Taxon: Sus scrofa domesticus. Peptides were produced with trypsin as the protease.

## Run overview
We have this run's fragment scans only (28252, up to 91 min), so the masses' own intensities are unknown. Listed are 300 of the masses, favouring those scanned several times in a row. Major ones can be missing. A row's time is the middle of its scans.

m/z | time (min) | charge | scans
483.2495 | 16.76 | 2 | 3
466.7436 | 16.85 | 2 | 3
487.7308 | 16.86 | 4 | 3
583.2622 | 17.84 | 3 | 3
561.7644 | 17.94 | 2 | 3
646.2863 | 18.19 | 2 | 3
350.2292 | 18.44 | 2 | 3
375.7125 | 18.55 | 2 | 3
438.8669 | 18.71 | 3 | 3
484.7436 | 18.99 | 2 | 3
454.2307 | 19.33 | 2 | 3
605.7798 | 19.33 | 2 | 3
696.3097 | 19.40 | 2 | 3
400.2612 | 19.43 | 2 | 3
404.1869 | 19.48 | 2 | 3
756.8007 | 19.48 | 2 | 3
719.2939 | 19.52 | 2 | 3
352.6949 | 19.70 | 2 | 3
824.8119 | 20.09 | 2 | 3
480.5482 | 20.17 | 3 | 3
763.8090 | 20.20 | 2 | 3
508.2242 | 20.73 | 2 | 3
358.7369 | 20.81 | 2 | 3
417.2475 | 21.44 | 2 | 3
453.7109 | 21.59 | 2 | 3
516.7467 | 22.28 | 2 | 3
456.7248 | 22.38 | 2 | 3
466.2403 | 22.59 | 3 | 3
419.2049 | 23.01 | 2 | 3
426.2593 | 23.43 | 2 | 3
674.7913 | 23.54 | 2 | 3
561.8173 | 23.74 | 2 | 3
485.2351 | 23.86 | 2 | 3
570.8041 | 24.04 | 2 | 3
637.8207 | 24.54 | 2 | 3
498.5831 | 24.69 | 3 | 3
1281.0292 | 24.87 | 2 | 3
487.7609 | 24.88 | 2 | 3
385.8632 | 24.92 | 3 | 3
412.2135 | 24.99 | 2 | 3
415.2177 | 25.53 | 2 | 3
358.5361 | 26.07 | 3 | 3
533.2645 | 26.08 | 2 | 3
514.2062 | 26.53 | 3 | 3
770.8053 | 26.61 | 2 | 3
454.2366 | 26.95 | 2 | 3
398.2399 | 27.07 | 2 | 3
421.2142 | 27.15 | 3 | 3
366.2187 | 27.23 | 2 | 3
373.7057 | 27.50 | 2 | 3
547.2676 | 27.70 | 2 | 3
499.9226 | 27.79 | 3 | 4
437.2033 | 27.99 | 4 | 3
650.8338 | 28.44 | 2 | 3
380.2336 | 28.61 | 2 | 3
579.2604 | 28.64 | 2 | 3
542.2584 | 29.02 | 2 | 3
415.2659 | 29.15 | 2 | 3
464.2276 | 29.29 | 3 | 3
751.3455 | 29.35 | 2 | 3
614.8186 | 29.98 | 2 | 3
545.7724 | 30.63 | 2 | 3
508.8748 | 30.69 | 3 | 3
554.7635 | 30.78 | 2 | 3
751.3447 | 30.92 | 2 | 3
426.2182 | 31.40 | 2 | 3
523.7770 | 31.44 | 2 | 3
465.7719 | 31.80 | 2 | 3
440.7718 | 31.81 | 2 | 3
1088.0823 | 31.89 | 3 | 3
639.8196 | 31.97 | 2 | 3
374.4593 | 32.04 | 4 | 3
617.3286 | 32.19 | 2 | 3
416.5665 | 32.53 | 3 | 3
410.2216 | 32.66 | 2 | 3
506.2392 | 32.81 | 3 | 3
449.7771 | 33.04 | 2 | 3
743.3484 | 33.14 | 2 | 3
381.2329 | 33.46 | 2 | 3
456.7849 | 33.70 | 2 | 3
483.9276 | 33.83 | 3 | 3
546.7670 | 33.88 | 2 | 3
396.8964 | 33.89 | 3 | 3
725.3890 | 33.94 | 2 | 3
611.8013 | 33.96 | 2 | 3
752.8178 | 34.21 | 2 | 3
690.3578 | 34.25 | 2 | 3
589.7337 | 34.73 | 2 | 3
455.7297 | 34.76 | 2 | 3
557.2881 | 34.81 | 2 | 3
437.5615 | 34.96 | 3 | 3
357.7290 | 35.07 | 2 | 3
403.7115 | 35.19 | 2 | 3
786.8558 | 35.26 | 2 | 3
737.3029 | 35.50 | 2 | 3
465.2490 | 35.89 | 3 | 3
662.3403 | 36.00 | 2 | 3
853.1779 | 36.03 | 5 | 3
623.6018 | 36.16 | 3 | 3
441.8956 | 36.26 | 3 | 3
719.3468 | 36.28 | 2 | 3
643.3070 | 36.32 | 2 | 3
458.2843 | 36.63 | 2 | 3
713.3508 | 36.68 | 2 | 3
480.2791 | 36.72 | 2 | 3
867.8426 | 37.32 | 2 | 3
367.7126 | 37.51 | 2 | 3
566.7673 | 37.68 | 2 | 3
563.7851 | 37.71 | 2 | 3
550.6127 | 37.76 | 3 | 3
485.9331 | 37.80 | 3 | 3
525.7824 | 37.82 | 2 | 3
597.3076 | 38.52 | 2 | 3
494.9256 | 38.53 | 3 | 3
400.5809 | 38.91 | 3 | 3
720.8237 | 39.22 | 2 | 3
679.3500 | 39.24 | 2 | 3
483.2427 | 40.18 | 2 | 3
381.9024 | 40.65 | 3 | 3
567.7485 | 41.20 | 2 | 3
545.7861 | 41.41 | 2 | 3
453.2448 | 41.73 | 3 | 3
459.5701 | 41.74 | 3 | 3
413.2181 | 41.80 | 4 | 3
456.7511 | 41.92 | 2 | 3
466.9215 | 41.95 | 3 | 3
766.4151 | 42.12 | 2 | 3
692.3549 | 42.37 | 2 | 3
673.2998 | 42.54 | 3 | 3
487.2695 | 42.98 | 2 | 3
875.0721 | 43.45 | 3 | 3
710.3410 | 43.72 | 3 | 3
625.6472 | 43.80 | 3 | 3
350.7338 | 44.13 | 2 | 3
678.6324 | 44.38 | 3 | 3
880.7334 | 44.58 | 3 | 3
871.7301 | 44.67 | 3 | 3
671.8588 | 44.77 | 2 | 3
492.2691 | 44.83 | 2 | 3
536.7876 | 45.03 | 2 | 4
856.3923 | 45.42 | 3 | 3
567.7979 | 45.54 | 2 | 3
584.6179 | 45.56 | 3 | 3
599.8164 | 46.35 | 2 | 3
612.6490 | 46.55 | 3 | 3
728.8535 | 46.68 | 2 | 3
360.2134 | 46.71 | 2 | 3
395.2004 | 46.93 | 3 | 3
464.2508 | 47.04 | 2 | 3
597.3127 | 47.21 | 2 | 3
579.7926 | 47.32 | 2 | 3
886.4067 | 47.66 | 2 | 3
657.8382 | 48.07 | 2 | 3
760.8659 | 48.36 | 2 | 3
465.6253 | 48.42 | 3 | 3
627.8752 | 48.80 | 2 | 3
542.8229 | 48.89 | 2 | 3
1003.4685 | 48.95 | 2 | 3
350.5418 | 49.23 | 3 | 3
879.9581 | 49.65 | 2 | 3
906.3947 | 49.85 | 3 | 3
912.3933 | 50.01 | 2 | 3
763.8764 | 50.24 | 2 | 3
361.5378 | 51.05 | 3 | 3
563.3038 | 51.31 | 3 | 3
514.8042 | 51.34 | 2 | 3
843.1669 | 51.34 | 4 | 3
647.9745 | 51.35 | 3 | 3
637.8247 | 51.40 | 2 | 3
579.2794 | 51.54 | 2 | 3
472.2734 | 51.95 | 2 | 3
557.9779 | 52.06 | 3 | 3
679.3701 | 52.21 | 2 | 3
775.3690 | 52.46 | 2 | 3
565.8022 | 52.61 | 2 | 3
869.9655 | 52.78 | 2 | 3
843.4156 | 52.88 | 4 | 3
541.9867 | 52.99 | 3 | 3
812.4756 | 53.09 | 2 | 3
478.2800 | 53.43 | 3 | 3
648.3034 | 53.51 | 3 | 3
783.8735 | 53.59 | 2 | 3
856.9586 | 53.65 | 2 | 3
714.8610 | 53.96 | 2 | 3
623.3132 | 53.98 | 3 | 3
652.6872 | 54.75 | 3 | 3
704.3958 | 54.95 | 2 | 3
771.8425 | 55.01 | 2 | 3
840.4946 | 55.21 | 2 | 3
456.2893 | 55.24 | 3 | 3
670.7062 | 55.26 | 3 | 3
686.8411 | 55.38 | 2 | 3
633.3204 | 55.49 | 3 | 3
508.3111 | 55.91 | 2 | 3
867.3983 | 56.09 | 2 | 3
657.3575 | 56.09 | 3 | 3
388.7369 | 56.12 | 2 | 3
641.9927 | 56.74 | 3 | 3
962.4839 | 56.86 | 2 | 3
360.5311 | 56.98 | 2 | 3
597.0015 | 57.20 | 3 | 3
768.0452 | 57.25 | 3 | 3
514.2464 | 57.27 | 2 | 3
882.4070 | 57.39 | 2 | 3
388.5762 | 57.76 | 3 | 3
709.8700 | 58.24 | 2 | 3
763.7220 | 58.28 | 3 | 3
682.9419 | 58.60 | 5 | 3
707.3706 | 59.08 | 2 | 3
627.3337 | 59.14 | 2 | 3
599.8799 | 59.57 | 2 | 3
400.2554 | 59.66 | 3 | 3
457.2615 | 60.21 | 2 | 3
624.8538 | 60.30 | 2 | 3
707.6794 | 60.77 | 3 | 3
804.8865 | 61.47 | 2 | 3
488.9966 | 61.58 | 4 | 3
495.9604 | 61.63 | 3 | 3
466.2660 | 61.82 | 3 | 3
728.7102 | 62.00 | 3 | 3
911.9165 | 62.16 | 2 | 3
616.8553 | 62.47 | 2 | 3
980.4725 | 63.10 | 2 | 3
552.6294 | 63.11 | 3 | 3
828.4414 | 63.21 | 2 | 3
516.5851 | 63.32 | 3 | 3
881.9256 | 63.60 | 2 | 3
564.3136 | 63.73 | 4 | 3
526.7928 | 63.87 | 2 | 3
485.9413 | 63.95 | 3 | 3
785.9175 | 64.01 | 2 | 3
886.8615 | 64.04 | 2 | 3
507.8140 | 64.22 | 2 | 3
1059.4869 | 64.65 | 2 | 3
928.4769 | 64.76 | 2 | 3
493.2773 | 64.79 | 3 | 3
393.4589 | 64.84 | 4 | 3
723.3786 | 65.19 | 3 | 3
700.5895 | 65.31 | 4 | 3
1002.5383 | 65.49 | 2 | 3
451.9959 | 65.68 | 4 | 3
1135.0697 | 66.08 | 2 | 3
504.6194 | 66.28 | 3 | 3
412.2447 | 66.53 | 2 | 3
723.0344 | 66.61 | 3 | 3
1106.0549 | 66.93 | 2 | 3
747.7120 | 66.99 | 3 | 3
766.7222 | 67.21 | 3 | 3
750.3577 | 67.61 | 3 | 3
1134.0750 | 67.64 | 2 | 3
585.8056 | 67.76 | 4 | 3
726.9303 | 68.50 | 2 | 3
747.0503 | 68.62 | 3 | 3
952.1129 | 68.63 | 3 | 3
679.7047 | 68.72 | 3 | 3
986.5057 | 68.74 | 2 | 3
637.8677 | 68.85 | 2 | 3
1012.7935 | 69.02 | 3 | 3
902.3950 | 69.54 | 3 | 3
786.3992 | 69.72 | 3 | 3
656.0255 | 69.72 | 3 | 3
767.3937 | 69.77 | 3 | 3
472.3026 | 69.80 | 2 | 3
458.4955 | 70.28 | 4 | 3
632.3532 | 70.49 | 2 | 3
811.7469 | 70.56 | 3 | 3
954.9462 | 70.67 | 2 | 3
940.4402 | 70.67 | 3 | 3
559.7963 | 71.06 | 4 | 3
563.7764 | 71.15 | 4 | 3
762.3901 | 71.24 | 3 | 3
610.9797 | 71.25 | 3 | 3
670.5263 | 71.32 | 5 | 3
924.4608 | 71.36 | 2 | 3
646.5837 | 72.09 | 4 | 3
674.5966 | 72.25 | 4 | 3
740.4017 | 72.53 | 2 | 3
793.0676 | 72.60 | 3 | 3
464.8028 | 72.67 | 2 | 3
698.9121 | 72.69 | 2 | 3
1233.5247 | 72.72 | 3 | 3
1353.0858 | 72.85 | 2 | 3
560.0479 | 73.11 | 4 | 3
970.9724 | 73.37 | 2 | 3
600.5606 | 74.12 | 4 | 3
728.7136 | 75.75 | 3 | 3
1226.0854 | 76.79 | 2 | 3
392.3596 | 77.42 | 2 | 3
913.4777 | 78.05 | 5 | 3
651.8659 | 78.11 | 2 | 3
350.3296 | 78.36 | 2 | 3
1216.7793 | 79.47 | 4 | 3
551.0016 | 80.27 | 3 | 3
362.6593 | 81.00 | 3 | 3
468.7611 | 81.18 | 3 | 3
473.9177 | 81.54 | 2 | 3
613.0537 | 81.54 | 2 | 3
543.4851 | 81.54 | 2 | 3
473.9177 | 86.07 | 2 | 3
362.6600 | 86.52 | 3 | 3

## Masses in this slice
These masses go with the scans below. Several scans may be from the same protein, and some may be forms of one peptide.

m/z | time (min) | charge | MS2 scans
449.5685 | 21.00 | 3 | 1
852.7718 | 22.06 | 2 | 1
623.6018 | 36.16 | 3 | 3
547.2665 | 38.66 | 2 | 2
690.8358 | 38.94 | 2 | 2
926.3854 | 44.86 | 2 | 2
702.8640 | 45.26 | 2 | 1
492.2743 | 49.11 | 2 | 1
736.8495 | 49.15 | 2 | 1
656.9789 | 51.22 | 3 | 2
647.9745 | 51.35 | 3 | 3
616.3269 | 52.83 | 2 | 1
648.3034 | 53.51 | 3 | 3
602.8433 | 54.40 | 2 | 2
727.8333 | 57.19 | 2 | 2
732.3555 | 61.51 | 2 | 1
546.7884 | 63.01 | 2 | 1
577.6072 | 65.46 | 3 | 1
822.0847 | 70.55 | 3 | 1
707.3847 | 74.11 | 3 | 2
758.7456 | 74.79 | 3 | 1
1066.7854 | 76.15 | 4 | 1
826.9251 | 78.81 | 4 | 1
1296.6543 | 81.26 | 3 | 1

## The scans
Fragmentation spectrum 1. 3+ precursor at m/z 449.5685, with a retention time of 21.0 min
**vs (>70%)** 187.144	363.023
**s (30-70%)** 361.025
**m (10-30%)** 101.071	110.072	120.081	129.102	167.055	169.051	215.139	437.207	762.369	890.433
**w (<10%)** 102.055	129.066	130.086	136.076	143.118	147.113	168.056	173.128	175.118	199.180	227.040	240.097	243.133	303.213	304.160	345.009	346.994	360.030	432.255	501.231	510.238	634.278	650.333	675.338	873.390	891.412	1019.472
Interpretation: TLIEQSNEERK (secure)
Protein: Clusterin (CLU, Q29549)
Peaks accounted for: 101.07 imm(Q), 102.06 imm(E), 129.10 y1-H2O, 130.09 y1-NH3, 147.11 y1, 187.14 a2, 215.14 b2, 303.21 y2, 432.26 y3, 437.21 y7-NH3 2+, 501.23 y8-H2O 2+, 510.24 y8 2+, 675.34 y5, 762.37 y6, 890.43 y7, 1019.47 y8

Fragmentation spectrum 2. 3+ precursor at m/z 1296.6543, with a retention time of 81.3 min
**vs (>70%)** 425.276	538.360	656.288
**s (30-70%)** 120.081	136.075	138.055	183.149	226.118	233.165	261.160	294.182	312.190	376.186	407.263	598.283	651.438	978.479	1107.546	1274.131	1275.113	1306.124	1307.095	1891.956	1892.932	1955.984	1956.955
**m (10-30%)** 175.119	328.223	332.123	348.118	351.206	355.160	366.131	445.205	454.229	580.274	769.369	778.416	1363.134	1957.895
Interpretation: LFDSYPITLIIPQEVSDPKFM[Oxidation]ETVAEEALQQYR with an M+1 precursor (probable)
Protein: Clusterin (CLU, Q29549)
Peaks accounted for: 120.08 imm(F), 136.08 imm(Y), 175.12 y1, 233.17 a2, 261.16 b2, 294.18 internal PIT-H2O, 312.19 internal PIT, 328.22 internal ITL, 348.12 internal DSY-H2O, 355.16 internal PQE, 366.13 internal DSY, 376.19 b3, 425.28 internal PITL, 445.21 b4-H2O, 454.23 y7 2+, 538.36 internal PITLI, 656.29 internal PQEVSD, 778.42 y6, 978.48 y16 2+, 1107.55 y9, 1306.12 y22 2+, 1891.96 y16-CH4SO

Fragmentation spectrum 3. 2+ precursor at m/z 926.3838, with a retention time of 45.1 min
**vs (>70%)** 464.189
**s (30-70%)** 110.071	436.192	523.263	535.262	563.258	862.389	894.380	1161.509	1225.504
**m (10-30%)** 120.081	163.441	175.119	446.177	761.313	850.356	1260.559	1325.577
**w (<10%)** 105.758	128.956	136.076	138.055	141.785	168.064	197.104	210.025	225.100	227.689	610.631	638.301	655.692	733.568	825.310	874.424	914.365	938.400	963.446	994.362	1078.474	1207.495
Interpretation: [Gln->pyro-Glu]-QQSHVM[Oxidation]DIM[Oxidation]EDSFNR (secure)
Protein: Clusterin (CLU, Q29549)
Peaks accounted for: 110.07 imm(H), 120.08 imm(F), 175.12 y1, 436.19 a4, 446.18 b4-H2O, 464.19 b4, 523.26 y4, 535.26 a5, 563.26 b5, 825.31 b7, 894.38 precursor-CH4SO 2+, 914.37 y7, 938.40 b8, 963.45 y8-CH4SO, 1078.47 y9-CH4SO

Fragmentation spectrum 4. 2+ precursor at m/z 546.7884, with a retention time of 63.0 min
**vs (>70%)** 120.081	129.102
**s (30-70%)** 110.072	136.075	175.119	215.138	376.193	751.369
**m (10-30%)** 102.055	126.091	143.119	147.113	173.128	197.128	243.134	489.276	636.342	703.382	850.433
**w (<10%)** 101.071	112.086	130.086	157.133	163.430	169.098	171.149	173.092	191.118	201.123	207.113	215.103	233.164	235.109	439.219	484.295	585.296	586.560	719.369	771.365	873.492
Interpretation: ELVDFISNR (secure)
Protein: single-stranded DNA cytosine deaminase (A0A8D1IQ49)
Peaks accounted for: 102.06 a1, 112.09 imm(R-NH3), 120.08 imm(F), 173.13 internal IS-CO, 175.12 y1, 201.12 internal IS, 215.10 internal VD, 215.14 a2, 243.13 b2, 376.19 y3, 439.22 b4-H2O, 489.28 y4, 636.34 y5, 751.37 y6, 850.43 y7

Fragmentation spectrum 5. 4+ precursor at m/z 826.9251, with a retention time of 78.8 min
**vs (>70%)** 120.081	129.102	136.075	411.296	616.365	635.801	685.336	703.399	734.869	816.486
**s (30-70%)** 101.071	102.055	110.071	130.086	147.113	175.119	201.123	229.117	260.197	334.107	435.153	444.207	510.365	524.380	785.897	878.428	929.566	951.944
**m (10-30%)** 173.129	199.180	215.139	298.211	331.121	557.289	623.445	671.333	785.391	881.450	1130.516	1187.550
Interpretation: NADWMVLSQAGNVVTGEMVEELILSGADIIK with an M+2 precursor (uncertain)
Protein: GMP reductase (GMPR2, F1SGN8), if the peptide is right
Peaks accounted for: 101.07 imm(Q), 102.06 imm(E), 129.10 y1-H2O, 130.09 y1-NH3, 147.11 y1, 260.20 y2, 616.37 y6, 703.40 y7, 816.49 y8, 929.57 y9

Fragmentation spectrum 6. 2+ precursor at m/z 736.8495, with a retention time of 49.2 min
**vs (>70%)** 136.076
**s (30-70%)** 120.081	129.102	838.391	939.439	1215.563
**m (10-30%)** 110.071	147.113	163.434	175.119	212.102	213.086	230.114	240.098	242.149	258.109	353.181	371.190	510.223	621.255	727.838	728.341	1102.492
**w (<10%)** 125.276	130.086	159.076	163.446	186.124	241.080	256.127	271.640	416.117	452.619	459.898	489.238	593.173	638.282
Interpretation: QELYTSLQM[Dioxidation]AEK (probable)
Protein: Clusterin (CLU, Q29549)
Peaks accounted for: 129.10 y1-H2O, 130.09 y1-NH3, 136.08 imm(Y), 147.11 y1, 230.11 a2, 240.10 b2-H2O, 241.08 b2-NH3, 242.15 internal LQ, 258.11 b2, 353.18 b3-H2O, 371.19 b3, 510.22 y4, 621.26 y5-NH3, 638.28 y5, 727.84 precursor-H2O 2+, 728.34 precursor-NH3 2+, 838.39 y7, 939.44 y8, 1102.49 y9

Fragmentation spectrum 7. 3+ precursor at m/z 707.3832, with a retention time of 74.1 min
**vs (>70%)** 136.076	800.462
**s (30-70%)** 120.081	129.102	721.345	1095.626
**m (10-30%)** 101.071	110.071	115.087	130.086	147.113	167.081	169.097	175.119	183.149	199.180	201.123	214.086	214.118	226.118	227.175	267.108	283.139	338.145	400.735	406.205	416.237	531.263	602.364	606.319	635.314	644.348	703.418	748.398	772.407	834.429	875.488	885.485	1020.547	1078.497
Interpretation: LKLDELYPQGYPTSLVQR (probable)
Protein: Mesothelin (A0A4X1SXE3)
Peaks accounted for: 101.07 imm(Q), 136.08 imm(Y), 175.12 y1, 283.14 internal PQG, 400.74 y7 2+, 602.36 y5, 800.46 y7, 875.49 b7, 1020.55 y9
Probable second peptide in the scan: EHAPSIIFM[Oxidation]DEIDSIGSSR [z=3] - 267.11 b2, 338.15 b3, 406.21 y4, 606.32 y6, 635.31 b6, 721.35 y7, 748.40 b7, 834.43 y8, 1078.50 y10

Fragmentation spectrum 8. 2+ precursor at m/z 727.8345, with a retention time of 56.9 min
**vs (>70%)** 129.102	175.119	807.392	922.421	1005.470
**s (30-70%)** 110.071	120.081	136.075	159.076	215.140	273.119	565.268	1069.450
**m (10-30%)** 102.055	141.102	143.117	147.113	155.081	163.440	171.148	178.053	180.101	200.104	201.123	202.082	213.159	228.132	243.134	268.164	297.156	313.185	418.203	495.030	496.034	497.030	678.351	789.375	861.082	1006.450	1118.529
Interpretation: ASNIM[Oxidation]DELFQDR (secure)
Protein: Clusterin (CLU, Q29549)
Peaks accounted for: 102.06 imm(E), 120.08 imm(F), 159.08 b2, 175.12 y1, 202.08 internal SN, 215.14 internal EL-CO, 228.13 internal NI, 243.13 internal EL, 273.12 b3, 418.20 y3, 565.27 y4, 678.35 y5, 789.38 y6-H2O, 807.39 y6, 922.42 y7, 1069.45 y8

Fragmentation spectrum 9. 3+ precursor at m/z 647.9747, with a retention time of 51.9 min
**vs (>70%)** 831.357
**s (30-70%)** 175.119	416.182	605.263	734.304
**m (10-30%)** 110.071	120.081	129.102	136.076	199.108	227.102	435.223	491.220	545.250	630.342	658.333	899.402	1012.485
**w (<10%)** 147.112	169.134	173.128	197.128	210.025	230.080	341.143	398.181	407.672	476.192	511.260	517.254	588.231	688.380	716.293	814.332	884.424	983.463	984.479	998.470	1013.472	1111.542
Interpretation: IPYHFPEAGVPENSNDR (secure)
Protein: Clusterin (CLU, Q29549)
Peaks accounted for: 110.07 imm(H), 120.08 imm(F), 136.08 imm(Y), 169.13 internal VP-CO, 175.12 y1, 197.13 internal VP, 199.11 internal PE-CO, 227.10 internal PE, 341.14 internal PEN, 398.18 internal PYH, 407.67 y7-NH3 2+, 416.18 y7 2+, 491.22 y4, 511.26 b4, 545.25 internal PYHF, 588.23 y5-NH3, 605.26 y5, 630.34 a5, 658.33 b5, 716.29 y6-H2O, 734.30 y6, 814.33 y7-NH3, 831.36 y7, 884.42 b7, 1012.49 b9

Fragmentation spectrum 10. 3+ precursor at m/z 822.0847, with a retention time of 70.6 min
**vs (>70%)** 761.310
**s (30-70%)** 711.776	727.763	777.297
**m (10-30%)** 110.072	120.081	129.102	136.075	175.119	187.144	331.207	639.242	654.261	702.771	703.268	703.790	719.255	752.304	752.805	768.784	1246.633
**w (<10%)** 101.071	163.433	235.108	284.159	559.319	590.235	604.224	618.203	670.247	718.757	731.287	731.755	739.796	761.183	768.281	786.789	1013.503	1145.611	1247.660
Interpretation: ITSAPDM[Oxidation]EEILTESEIKLDGVR with an M+2 precursor (uncertain)
Protein: Translin-associated protein X (TSNAX, A0A8D0W1X2), if the peptide is right
Peaks accounted for: 175.12 y1, 187.14 a2, 284.16 b3-H2O, 331.21 y3, 559.32 y5, 1145.61 y10

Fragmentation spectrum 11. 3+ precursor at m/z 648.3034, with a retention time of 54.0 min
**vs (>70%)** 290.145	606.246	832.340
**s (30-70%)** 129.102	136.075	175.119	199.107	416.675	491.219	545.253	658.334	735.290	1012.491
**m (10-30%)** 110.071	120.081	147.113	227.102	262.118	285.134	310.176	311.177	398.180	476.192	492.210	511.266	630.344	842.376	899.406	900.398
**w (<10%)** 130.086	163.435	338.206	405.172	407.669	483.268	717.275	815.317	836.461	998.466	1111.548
Compared with scan 9, the neutral mass is about 0.99 Da heavier. Shared peaks include that scan's b4, b5, b9 and y1. Moved by the same mass, divided by the ion's charge: that scan's y5 to 606.25, y6 to 735.29, y7 to 832.34, y7 2+ to 416.68.
Interpretation: IPYHFPEAGVPENSN[Deamidated]DR (favoured); or IPYHFPEAGVPEN[Deamidated]SNDR (outside chance)
The fragments leave the site open.
Protein: Clusterin (CLU, Q29549)
Peaks accounted for (top candidate): 110.07 imm(H), 120.08 imm(F), 136.08 imm(Y), 175.12 y1, 199.11 internal PE-CO, 227.10 internal PE, 285.13 internal HF, 290.15 y2, 398.18 internal PYH, 405.17 y3, 407.67 y7-H2O 2+, 416.68 y7 2+, 483.27 a4, 511.27 b4, 545.25 internal PYHF, 606.25 y5, 658.33 b5, 717.28 y6-H2O, 735.29 y6, 815.32 y7-NH3, 832.34 y7, 1012.49 b9, 1111.55 b10

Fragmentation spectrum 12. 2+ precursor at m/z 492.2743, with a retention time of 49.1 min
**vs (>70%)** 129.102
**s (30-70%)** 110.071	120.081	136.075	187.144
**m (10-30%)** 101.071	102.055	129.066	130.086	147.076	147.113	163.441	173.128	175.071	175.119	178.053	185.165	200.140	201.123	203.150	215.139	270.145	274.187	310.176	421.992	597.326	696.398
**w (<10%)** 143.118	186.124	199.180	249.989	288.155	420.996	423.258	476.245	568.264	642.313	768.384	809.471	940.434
Interpretation: SSLVSSLYK (secure)
Protein: Hyccin PI4KA lipid kinase complex subunit 1 (HYCC1, A0A4X1T6K7)
Peaks accounted for: 129.10 y1-H2O, 130.09 y1-NH3, 136.08 imm(Y), 147.08 a2, 147.11 y1, 175.07 b2, 270.15 b3-H2O, 288.16 b3, 310.18 y2, 423.26 y3, 597.33 y5, 696.40 y6, 809.47 y7

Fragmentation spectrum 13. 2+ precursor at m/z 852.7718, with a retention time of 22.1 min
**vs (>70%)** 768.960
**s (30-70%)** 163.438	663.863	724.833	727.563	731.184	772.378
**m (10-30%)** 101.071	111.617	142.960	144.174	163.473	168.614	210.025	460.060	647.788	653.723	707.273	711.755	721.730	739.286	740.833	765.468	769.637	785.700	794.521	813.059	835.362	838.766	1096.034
Interpretation: unassigned

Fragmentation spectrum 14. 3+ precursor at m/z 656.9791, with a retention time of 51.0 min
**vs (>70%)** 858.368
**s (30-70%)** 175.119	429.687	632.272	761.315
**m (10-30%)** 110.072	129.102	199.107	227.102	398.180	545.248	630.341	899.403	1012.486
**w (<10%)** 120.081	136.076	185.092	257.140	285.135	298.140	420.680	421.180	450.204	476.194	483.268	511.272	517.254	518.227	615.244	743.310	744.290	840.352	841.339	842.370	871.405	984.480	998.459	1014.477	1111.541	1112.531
Interpretation: IPYHFPEAGVPENNNDR (secure)
Protein: a variant or close relative of Clusterin (CLU, Q29549)
Peaks accounted for: 110.07 imm(H), 120.08 imm(F), 136.08 imm(Y), 175.12 y1, 199.11 internal PE-CO, 227.10 internal PE, 257.14 internal HF-CO, 285.14 internal HF, 298.14 internal PEA, 398.18 internal PYH, 420.68 y7-H2O 2+, 421.18 y7-NH3 2+, 429.69 y7 2+, 483.27 a4, 511.27 b4, 518.23 y4, 545.25 internal PYHF, 615.24 y5-NH3, 632.27 y5, 743.31 y6-H2O, 744.29 y6-NH3, 761.32 y6, 840.35 y7-H2O, 841.34 y7-NH3, 858.37 y7, 1012.49 b9, 1111.54 b10

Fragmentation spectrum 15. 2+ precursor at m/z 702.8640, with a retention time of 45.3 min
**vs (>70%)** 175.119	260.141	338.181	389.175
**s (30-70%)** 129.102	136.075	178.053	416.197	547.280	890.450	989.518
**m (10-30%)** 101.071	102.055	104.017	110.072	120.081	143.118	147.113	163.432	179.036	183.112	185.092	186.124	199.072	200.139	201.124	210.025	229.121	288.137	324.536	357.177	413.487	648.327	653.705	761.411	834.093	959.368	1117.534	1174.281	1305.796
Interpretation: C[+71.0371]IQVEITPTSSR (probable)
Protein: Hyccin PI4KA lipid kinase complex subunit 1 (HYCC1, A0A4X1T6K7)
Peaks accounted for: 101.07 imm(Q), 102.06 imm(E), 175.12 y1, 260.14 a2, 288.14 b2, 357.18 internal QVE, 416.20 b3, 547.28 y5, 648.33 y6, 761.41 y7, 890.45 y8, 989.52 y9

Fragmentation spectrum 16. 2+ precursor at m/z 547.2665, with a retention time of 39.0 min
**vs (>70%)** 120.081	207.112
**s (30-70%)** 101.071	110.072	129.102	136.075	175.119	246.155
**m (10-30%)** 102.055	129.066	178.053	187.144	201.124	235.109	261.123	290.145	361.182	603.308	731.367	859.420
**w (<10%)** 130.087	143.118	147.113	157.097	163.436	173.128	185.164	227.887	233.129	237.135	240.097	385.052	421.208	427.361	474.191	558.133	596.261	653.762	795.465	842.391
Interpretation: SFQQELDAR (secure)
Protein: Translin-associated protein X (TSNAX, A0A8D0W1X2)
Peaks accounted for: 101.07 imm(Q), 102.06 imm(E), 120.08 imm(F), 175.12 y1, 207.11 a2, 235.11 b2, 246.16 y2, 361.18 y3, 421.21 y7-H2O 2+, 603.31 y5, 731.37 y6, 842.39 y7-NH3, 859.42 y7

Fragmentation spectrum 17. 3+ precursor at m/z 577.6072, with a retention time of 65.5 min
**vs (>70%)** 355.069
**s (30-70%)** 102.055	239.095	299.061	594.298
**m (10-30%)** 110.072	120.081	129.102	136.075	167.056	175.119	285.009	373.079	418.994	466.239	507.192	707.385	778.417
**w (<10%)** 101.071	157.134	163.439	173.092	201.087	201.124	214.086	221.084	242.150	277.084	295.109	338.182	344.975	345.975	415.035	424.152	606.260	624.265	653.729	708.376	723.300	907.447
Interpretation: FM[Oxidation]ETVAEEALQQYR (secure)
Protein: Clusterin (CLU, Q29549)
Peaks accounted for: 101.07 imm(Q), 102.06 imm(E), 120.08 imm(F), 136.08 imm(Y), 175.12 y1, 295.11 b2, 338.18 y2, 424.15 b3, 466.24 y3, 507.19 b4-H2O, 594.30 y4, 606.26 b5-H2O, 624.27 b5, 707.39 y5, 778.42 y6, 907.45 y7

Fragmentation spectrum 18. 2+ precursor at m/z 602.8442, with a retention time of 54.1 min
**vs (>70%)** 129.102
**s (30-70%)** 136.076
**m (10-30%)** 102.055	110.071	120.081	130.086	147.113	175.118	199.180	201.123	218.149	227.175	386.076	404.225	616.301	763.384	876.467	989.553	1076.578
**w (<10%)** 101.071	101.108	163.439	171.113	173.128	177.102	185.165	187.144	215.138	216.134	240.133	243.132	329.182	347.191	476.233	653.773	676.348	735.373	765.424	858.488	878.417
Interpretation: KSLLSSLEEAK (secure)
Protein: Clusterin (CLU, Q29549)
Peaks accounted for: 101.11 a1, 102.06 imm(E), 129.10 y1-H2O, 130.09 y1-NH3, 147.11 y1, 201.12 y2-NH3, 216.13 b2, 218.15 y2, 329.18 y3-H2O, 347.19 y3, 476.23 y4, 676.35 y6, 763.38 y7, 858.49 b8, 876.47 y8, 989.55 y9, 1076.58 y10

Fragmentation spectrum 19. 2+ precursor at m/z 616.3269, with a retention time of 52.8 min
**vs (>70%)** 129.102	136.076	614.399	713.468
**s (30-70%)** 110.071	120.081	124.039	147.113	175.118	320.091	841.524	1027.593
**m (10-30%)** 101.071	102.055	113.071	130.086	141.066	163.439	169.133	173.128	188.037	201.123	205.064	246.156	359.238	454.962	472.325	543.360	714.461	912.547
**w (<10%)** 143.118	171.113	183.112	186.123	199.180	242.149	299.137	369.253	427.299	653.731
Interpretation: GM[Oxidation]DAQVAALIAR (secure)
Protein: Mesothelin (A0A4X1SXE3)
Peaks accounted for: 101.07 imm(Q), 141.07 b2-CH4SO, 143.12 internal VA-CO, 171.11 internal VA, 175.12 y1, 205.06 b2, 242.15 internal VAA, 246.16 y2, 320.09 b3, 359.24 y3, 472.33 y4, 543.36 y5, 614.40 y6, 713.47 y7, 841.52 y8, 1027.59 y10

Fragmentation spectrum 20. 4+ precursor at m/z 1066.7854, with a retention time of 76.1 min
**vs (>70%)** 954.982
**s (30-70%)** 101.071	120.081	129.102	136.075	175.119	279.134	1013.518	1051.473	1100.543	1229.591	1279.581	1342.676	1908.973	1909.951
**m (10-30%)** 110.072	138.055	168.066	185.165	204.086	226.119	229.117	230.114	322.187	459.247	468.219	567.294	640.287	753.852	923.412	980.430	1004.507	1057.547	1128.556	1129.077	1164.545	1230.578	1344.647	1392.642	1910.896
Interpretation: KGDTQETYGALDLGGASTQITFVPQNQVLESPENTLHFR with an M+2 precursor (probable)
Protein: Ectonucleoside triphosphate diphosphohydrolase 1 (ENTPD1, Q9MYU4)
Peaks accounted for: 101.07 imm(Q), 110.07 imm(H), 120.08 imm(F), 136.08 imm(Y), 175.12 y1, 226.12 internal PQ, 229.12 internal LD, 230.11 internal TQ, 322.19 y2, 459.25 y3, 468.22 internal PQNQ, 640.29 b12 2+, 753.85 b15 2+, 923.41 b8, 954.98 y16 2+, 980.43 b9, 1004.51 y17 2+, 1013.52 y8, 1051.47 b10, 1100.54 y9, 1164.55 b11, 1229.59 y10, 1279.58 b12, 1342.68 y11, 1908.97 y16

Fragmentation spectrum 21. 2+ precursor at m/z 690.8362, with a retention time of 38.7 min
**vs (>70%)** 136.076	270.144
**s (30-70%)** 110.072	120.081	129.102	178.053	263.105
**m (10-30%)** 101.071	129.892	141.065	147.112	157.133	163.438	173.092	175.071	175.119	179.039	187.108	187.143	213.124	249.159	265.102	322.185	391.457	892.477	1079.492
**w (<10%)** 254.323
Interpretation: not identified

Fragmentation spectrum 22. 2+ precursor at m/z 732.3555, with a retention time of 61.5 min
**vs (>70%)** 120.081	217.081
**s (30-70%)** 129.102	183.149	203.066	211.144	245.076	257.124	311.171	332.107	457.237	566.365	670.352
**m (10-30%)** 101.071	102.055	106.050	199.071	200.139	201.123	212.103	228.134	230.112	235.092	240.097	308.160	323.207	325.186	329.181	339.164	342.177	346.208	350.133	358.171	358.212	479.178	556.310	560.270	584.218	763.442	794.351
Interpretation: VTQQVNPIFSDES (secure)
Protein: GMP reductase (GMPR2, F1SGN8)
Peaks accounted for: 101.07 imm(Q), 102.06 imm(E), 106.05 y1, 120.08 imm(F), 183.15 internal PI-CO, 200.14 internal QV-CO, 201.12 b2, 203.07 internal SD, 211.14 internal PI, 212.10 internal NP, 217.08 y2-H2O, 228.13 internal QV, 230.11 internal TQ, 235.09 y2, 245.08 internal DE, 257.12 internal QQ, 311.17 b3-H2O, 325.19 internal NPI, 329.18 b3, 332.11 y3-H2O, 342.18 internal QVN, 350.13 internal FSD, 358.17 internal TQQ, 358.21 internal PIF, 457.24 b4, 479.18 internal FSDE, 556.31 b5, 560.27 internal PIFSD, 584.22 y5, 670.35 b6, 794.35 y7

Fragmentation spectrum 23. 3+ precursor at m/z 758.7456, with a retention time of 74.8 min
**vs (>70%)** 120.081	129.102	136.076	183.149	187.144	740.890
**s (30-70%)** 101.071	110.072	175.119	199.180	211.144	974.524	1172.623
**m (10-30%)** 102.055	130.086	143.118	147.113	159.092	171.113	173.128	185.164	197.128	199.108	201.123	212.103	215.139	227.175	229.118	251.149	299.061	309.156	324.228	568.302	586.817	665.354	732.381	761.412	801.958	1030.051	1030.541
Interpretation: ILPILDEPPNPTNVEESLKR (probable)
Protein: Tropomodulin 3 (TMOD3, A0A8D0UIK0)
Peaks accounted for: 102.06 imm(E), 175.12 y1, 199.18 a2, 227.18 b2, 309.16 internal PPN, 324.23 b3, 586.82 y10 2+, 665.35 internal PILDEP, 732.38 y13-NH3 2+, 740.89 y13 2+, 761.41 y6, 974.52 y8, 1172.62 y10

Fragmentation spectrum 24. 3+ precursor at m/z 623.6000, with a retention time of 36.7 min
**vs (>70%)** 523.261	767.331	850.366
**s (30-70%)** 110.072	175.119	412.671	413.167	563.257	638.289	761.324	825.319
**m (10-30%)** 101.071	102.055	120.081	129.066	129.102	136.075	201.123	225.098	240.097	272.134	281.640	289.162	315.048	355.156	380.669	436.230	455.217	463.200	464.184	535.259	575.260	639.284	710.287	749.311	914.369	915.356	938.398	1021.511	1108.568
Relative to scan 3, the neutral mass is about 17.03 Da heavier. The peaks in common include that scan's y1, y4 and y7.
Interpretation: QQSHVM[Oxidation]DIM[Oxidation]EDSFNR (secure)
Protein: Clusterin (CLU, Q29549)
Peaks accounted for: 101.07 a1, 102.06 imm(E), 110.07 imm(H), 120.08 imm(F), 175.12 y1, 225.10 internal SH, 240.10 b2-NH3, 272.13 y2-NH3, 281.64 b5-H2O 2+, 289.16 y2, 355.16 b6-H2O 2+, 412.67 b7-H2O 2+, 413.17 b7-NH3 2+, 436.23 y3, 463.20 b4-H2O, 464.18 b4-NH3, 523.26 y4, 563.26 b5-NH3, 638.29 y5, 710.29 b6-NH3, 767.33 y6, 825.32 b7-NH3, 850.37 y7-CH4SO, 914.37 y7, 938.40 b8-NH3

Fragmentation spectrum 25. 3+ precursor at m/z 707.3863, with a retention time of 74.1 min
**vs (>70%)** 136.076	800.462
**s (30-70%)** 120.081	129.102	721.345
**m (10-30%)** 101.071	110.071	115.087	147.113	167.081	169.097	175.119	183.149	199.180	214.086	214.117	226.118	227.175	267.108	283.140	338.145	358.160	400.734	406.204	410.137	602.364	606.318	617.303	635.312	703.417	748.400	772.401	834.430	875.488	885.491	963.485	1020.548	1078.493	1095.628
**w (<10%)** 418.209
The same precursor as scan 7 and at about the same time. Recurring here: scan 7's b7, y1, y5, y7, y7 2+ and y9.
Interpretation: LKLDELYPQGYPTSLVQR (probable)
Protein: Mesothelin (A0A4X1SXE3)
Peaks accounted for: 101.07 imm(Q), 136.08 imm(Y), 175.12 y1, 283.14 internal PQG, 358.16 internal LDE, 400.73 y7 2+, 602.36 y5, 703.42 y6, 800.46 y7, 875.49 b7, 1020.55 y9
Probable second peptide in the scan: EHAPSIIFM[Oxidation]DEIDSIGSSR [z=3] - 267.11 b2, 338.15 b3, 406.20 y4, 606.32 y6, 635.31 b6, 721.35 y7, 748.40 b7, 834.43 y8

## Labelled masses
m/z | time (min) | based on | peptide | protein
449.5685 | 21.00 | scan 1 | TLIEQSNEERK | CLU
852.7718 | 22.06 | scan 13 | unknown | -
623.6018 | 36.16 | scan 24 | QQSHVM[Oxidation]DIM[Oxidation]EDSFNR | CLU
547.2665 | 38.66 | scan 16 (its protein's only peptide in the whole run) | SFQQELDAR | TSNAX (rests on one peptide)
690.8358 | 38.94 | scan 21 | unknown | -
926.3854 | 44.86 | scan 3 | [Gln->pyro-Glu]-QQSHVM[Oxidation]DIM[Oxidation]EDSFNR | CLU
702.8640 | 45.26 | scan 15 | C[+71.0371]IQVEITPTSSR | HYCC1
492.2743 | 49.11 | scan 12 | SSLVSSLYK | HYCC1
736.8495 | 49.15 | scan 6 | QELYTSLQM[Dioxidation]AEK | CLU
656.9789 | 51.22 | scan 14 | IPYHFPEAGVPENNNDR | a variant or close relative of CLU
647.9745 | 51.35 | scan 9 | IPYHFPEAGVPENSNDR | CLU
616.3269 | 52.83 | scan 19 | GM[Oxidation]DAQVAALIAR | Mesothelin (A0A4X1SXE3)
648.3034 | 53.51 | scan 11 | IPYHFPEAGVPENSN[Deamidated]DR (site uncertain) | CLU
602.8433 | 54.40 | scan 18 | KSLLSSLEEAK | CLU
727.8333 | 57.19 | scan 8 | ASNIM[Oxidation]DELFQDR | CLU
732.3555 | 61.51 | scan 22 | VTQQVNPIFSDES | GMPR2
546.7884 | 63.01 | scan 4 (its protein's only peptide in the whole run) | ELVDFISNR | single-stranded DNA cytosine deaminase (A0A8D1IQ49) (rests on one peptide)
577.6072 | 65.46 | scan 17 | FM[Oxidation]ETVAEEALQQYR | CLU
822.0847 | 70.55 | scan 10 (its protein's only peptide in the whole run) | ITSAPDM[Oxidation]EEILTESEIKLDGVR with an M+2 precursor (uncertain) | TSNAX, if the peptide is right (rests on one peptide)
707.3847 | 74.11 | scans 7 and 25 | LKLDELYPQGYPTSLVQR | Mesothelin (A0A4X1SXE3)
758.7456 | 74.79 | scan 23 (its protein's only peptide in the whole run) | ILPILDEPPNPTNVEESLKR | TMOD3 (rests on one peptide)
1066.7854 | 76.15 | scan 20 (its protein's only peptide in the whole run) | KGDTQETYGALDLGGASTQITFVPQNQVLESPENTLHFR with an M+2 precursor | ENTPD1 (rests on one peptide)
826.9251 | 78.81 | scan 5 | NADWMVLSQAGNVVTGEMVEELILSGADIIK with an M+2 precursor (uncertain) | GMPR2, if the peptide is right
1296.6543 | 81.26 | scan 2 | LFDSYPITLIIPQEVSDPKFM[Oxidation]ETVAEEALQQYR with an M+1 precursor | CLU

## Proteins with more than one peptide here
- Scans 1, 2, 3, 6, 8, 9, 11, 14, 17, 18 and 24: 9 peptides of Clusterin (CLU, Q29549) or of its close relatives.
- Scans 7, 19 and 25: 2 peptides of Mesothelin (A0A4X1SXE3). These scans cover residues 322-339 and 374-385 of its 593 residues.
- Scans 12 and 15: 2 peptides of Hyccin PI4KA lipid kinase complex subunit 1 (HYCC1, A0A4X1T6K7). These scans cover residues 35-43 and 300-311 of its 532 residues.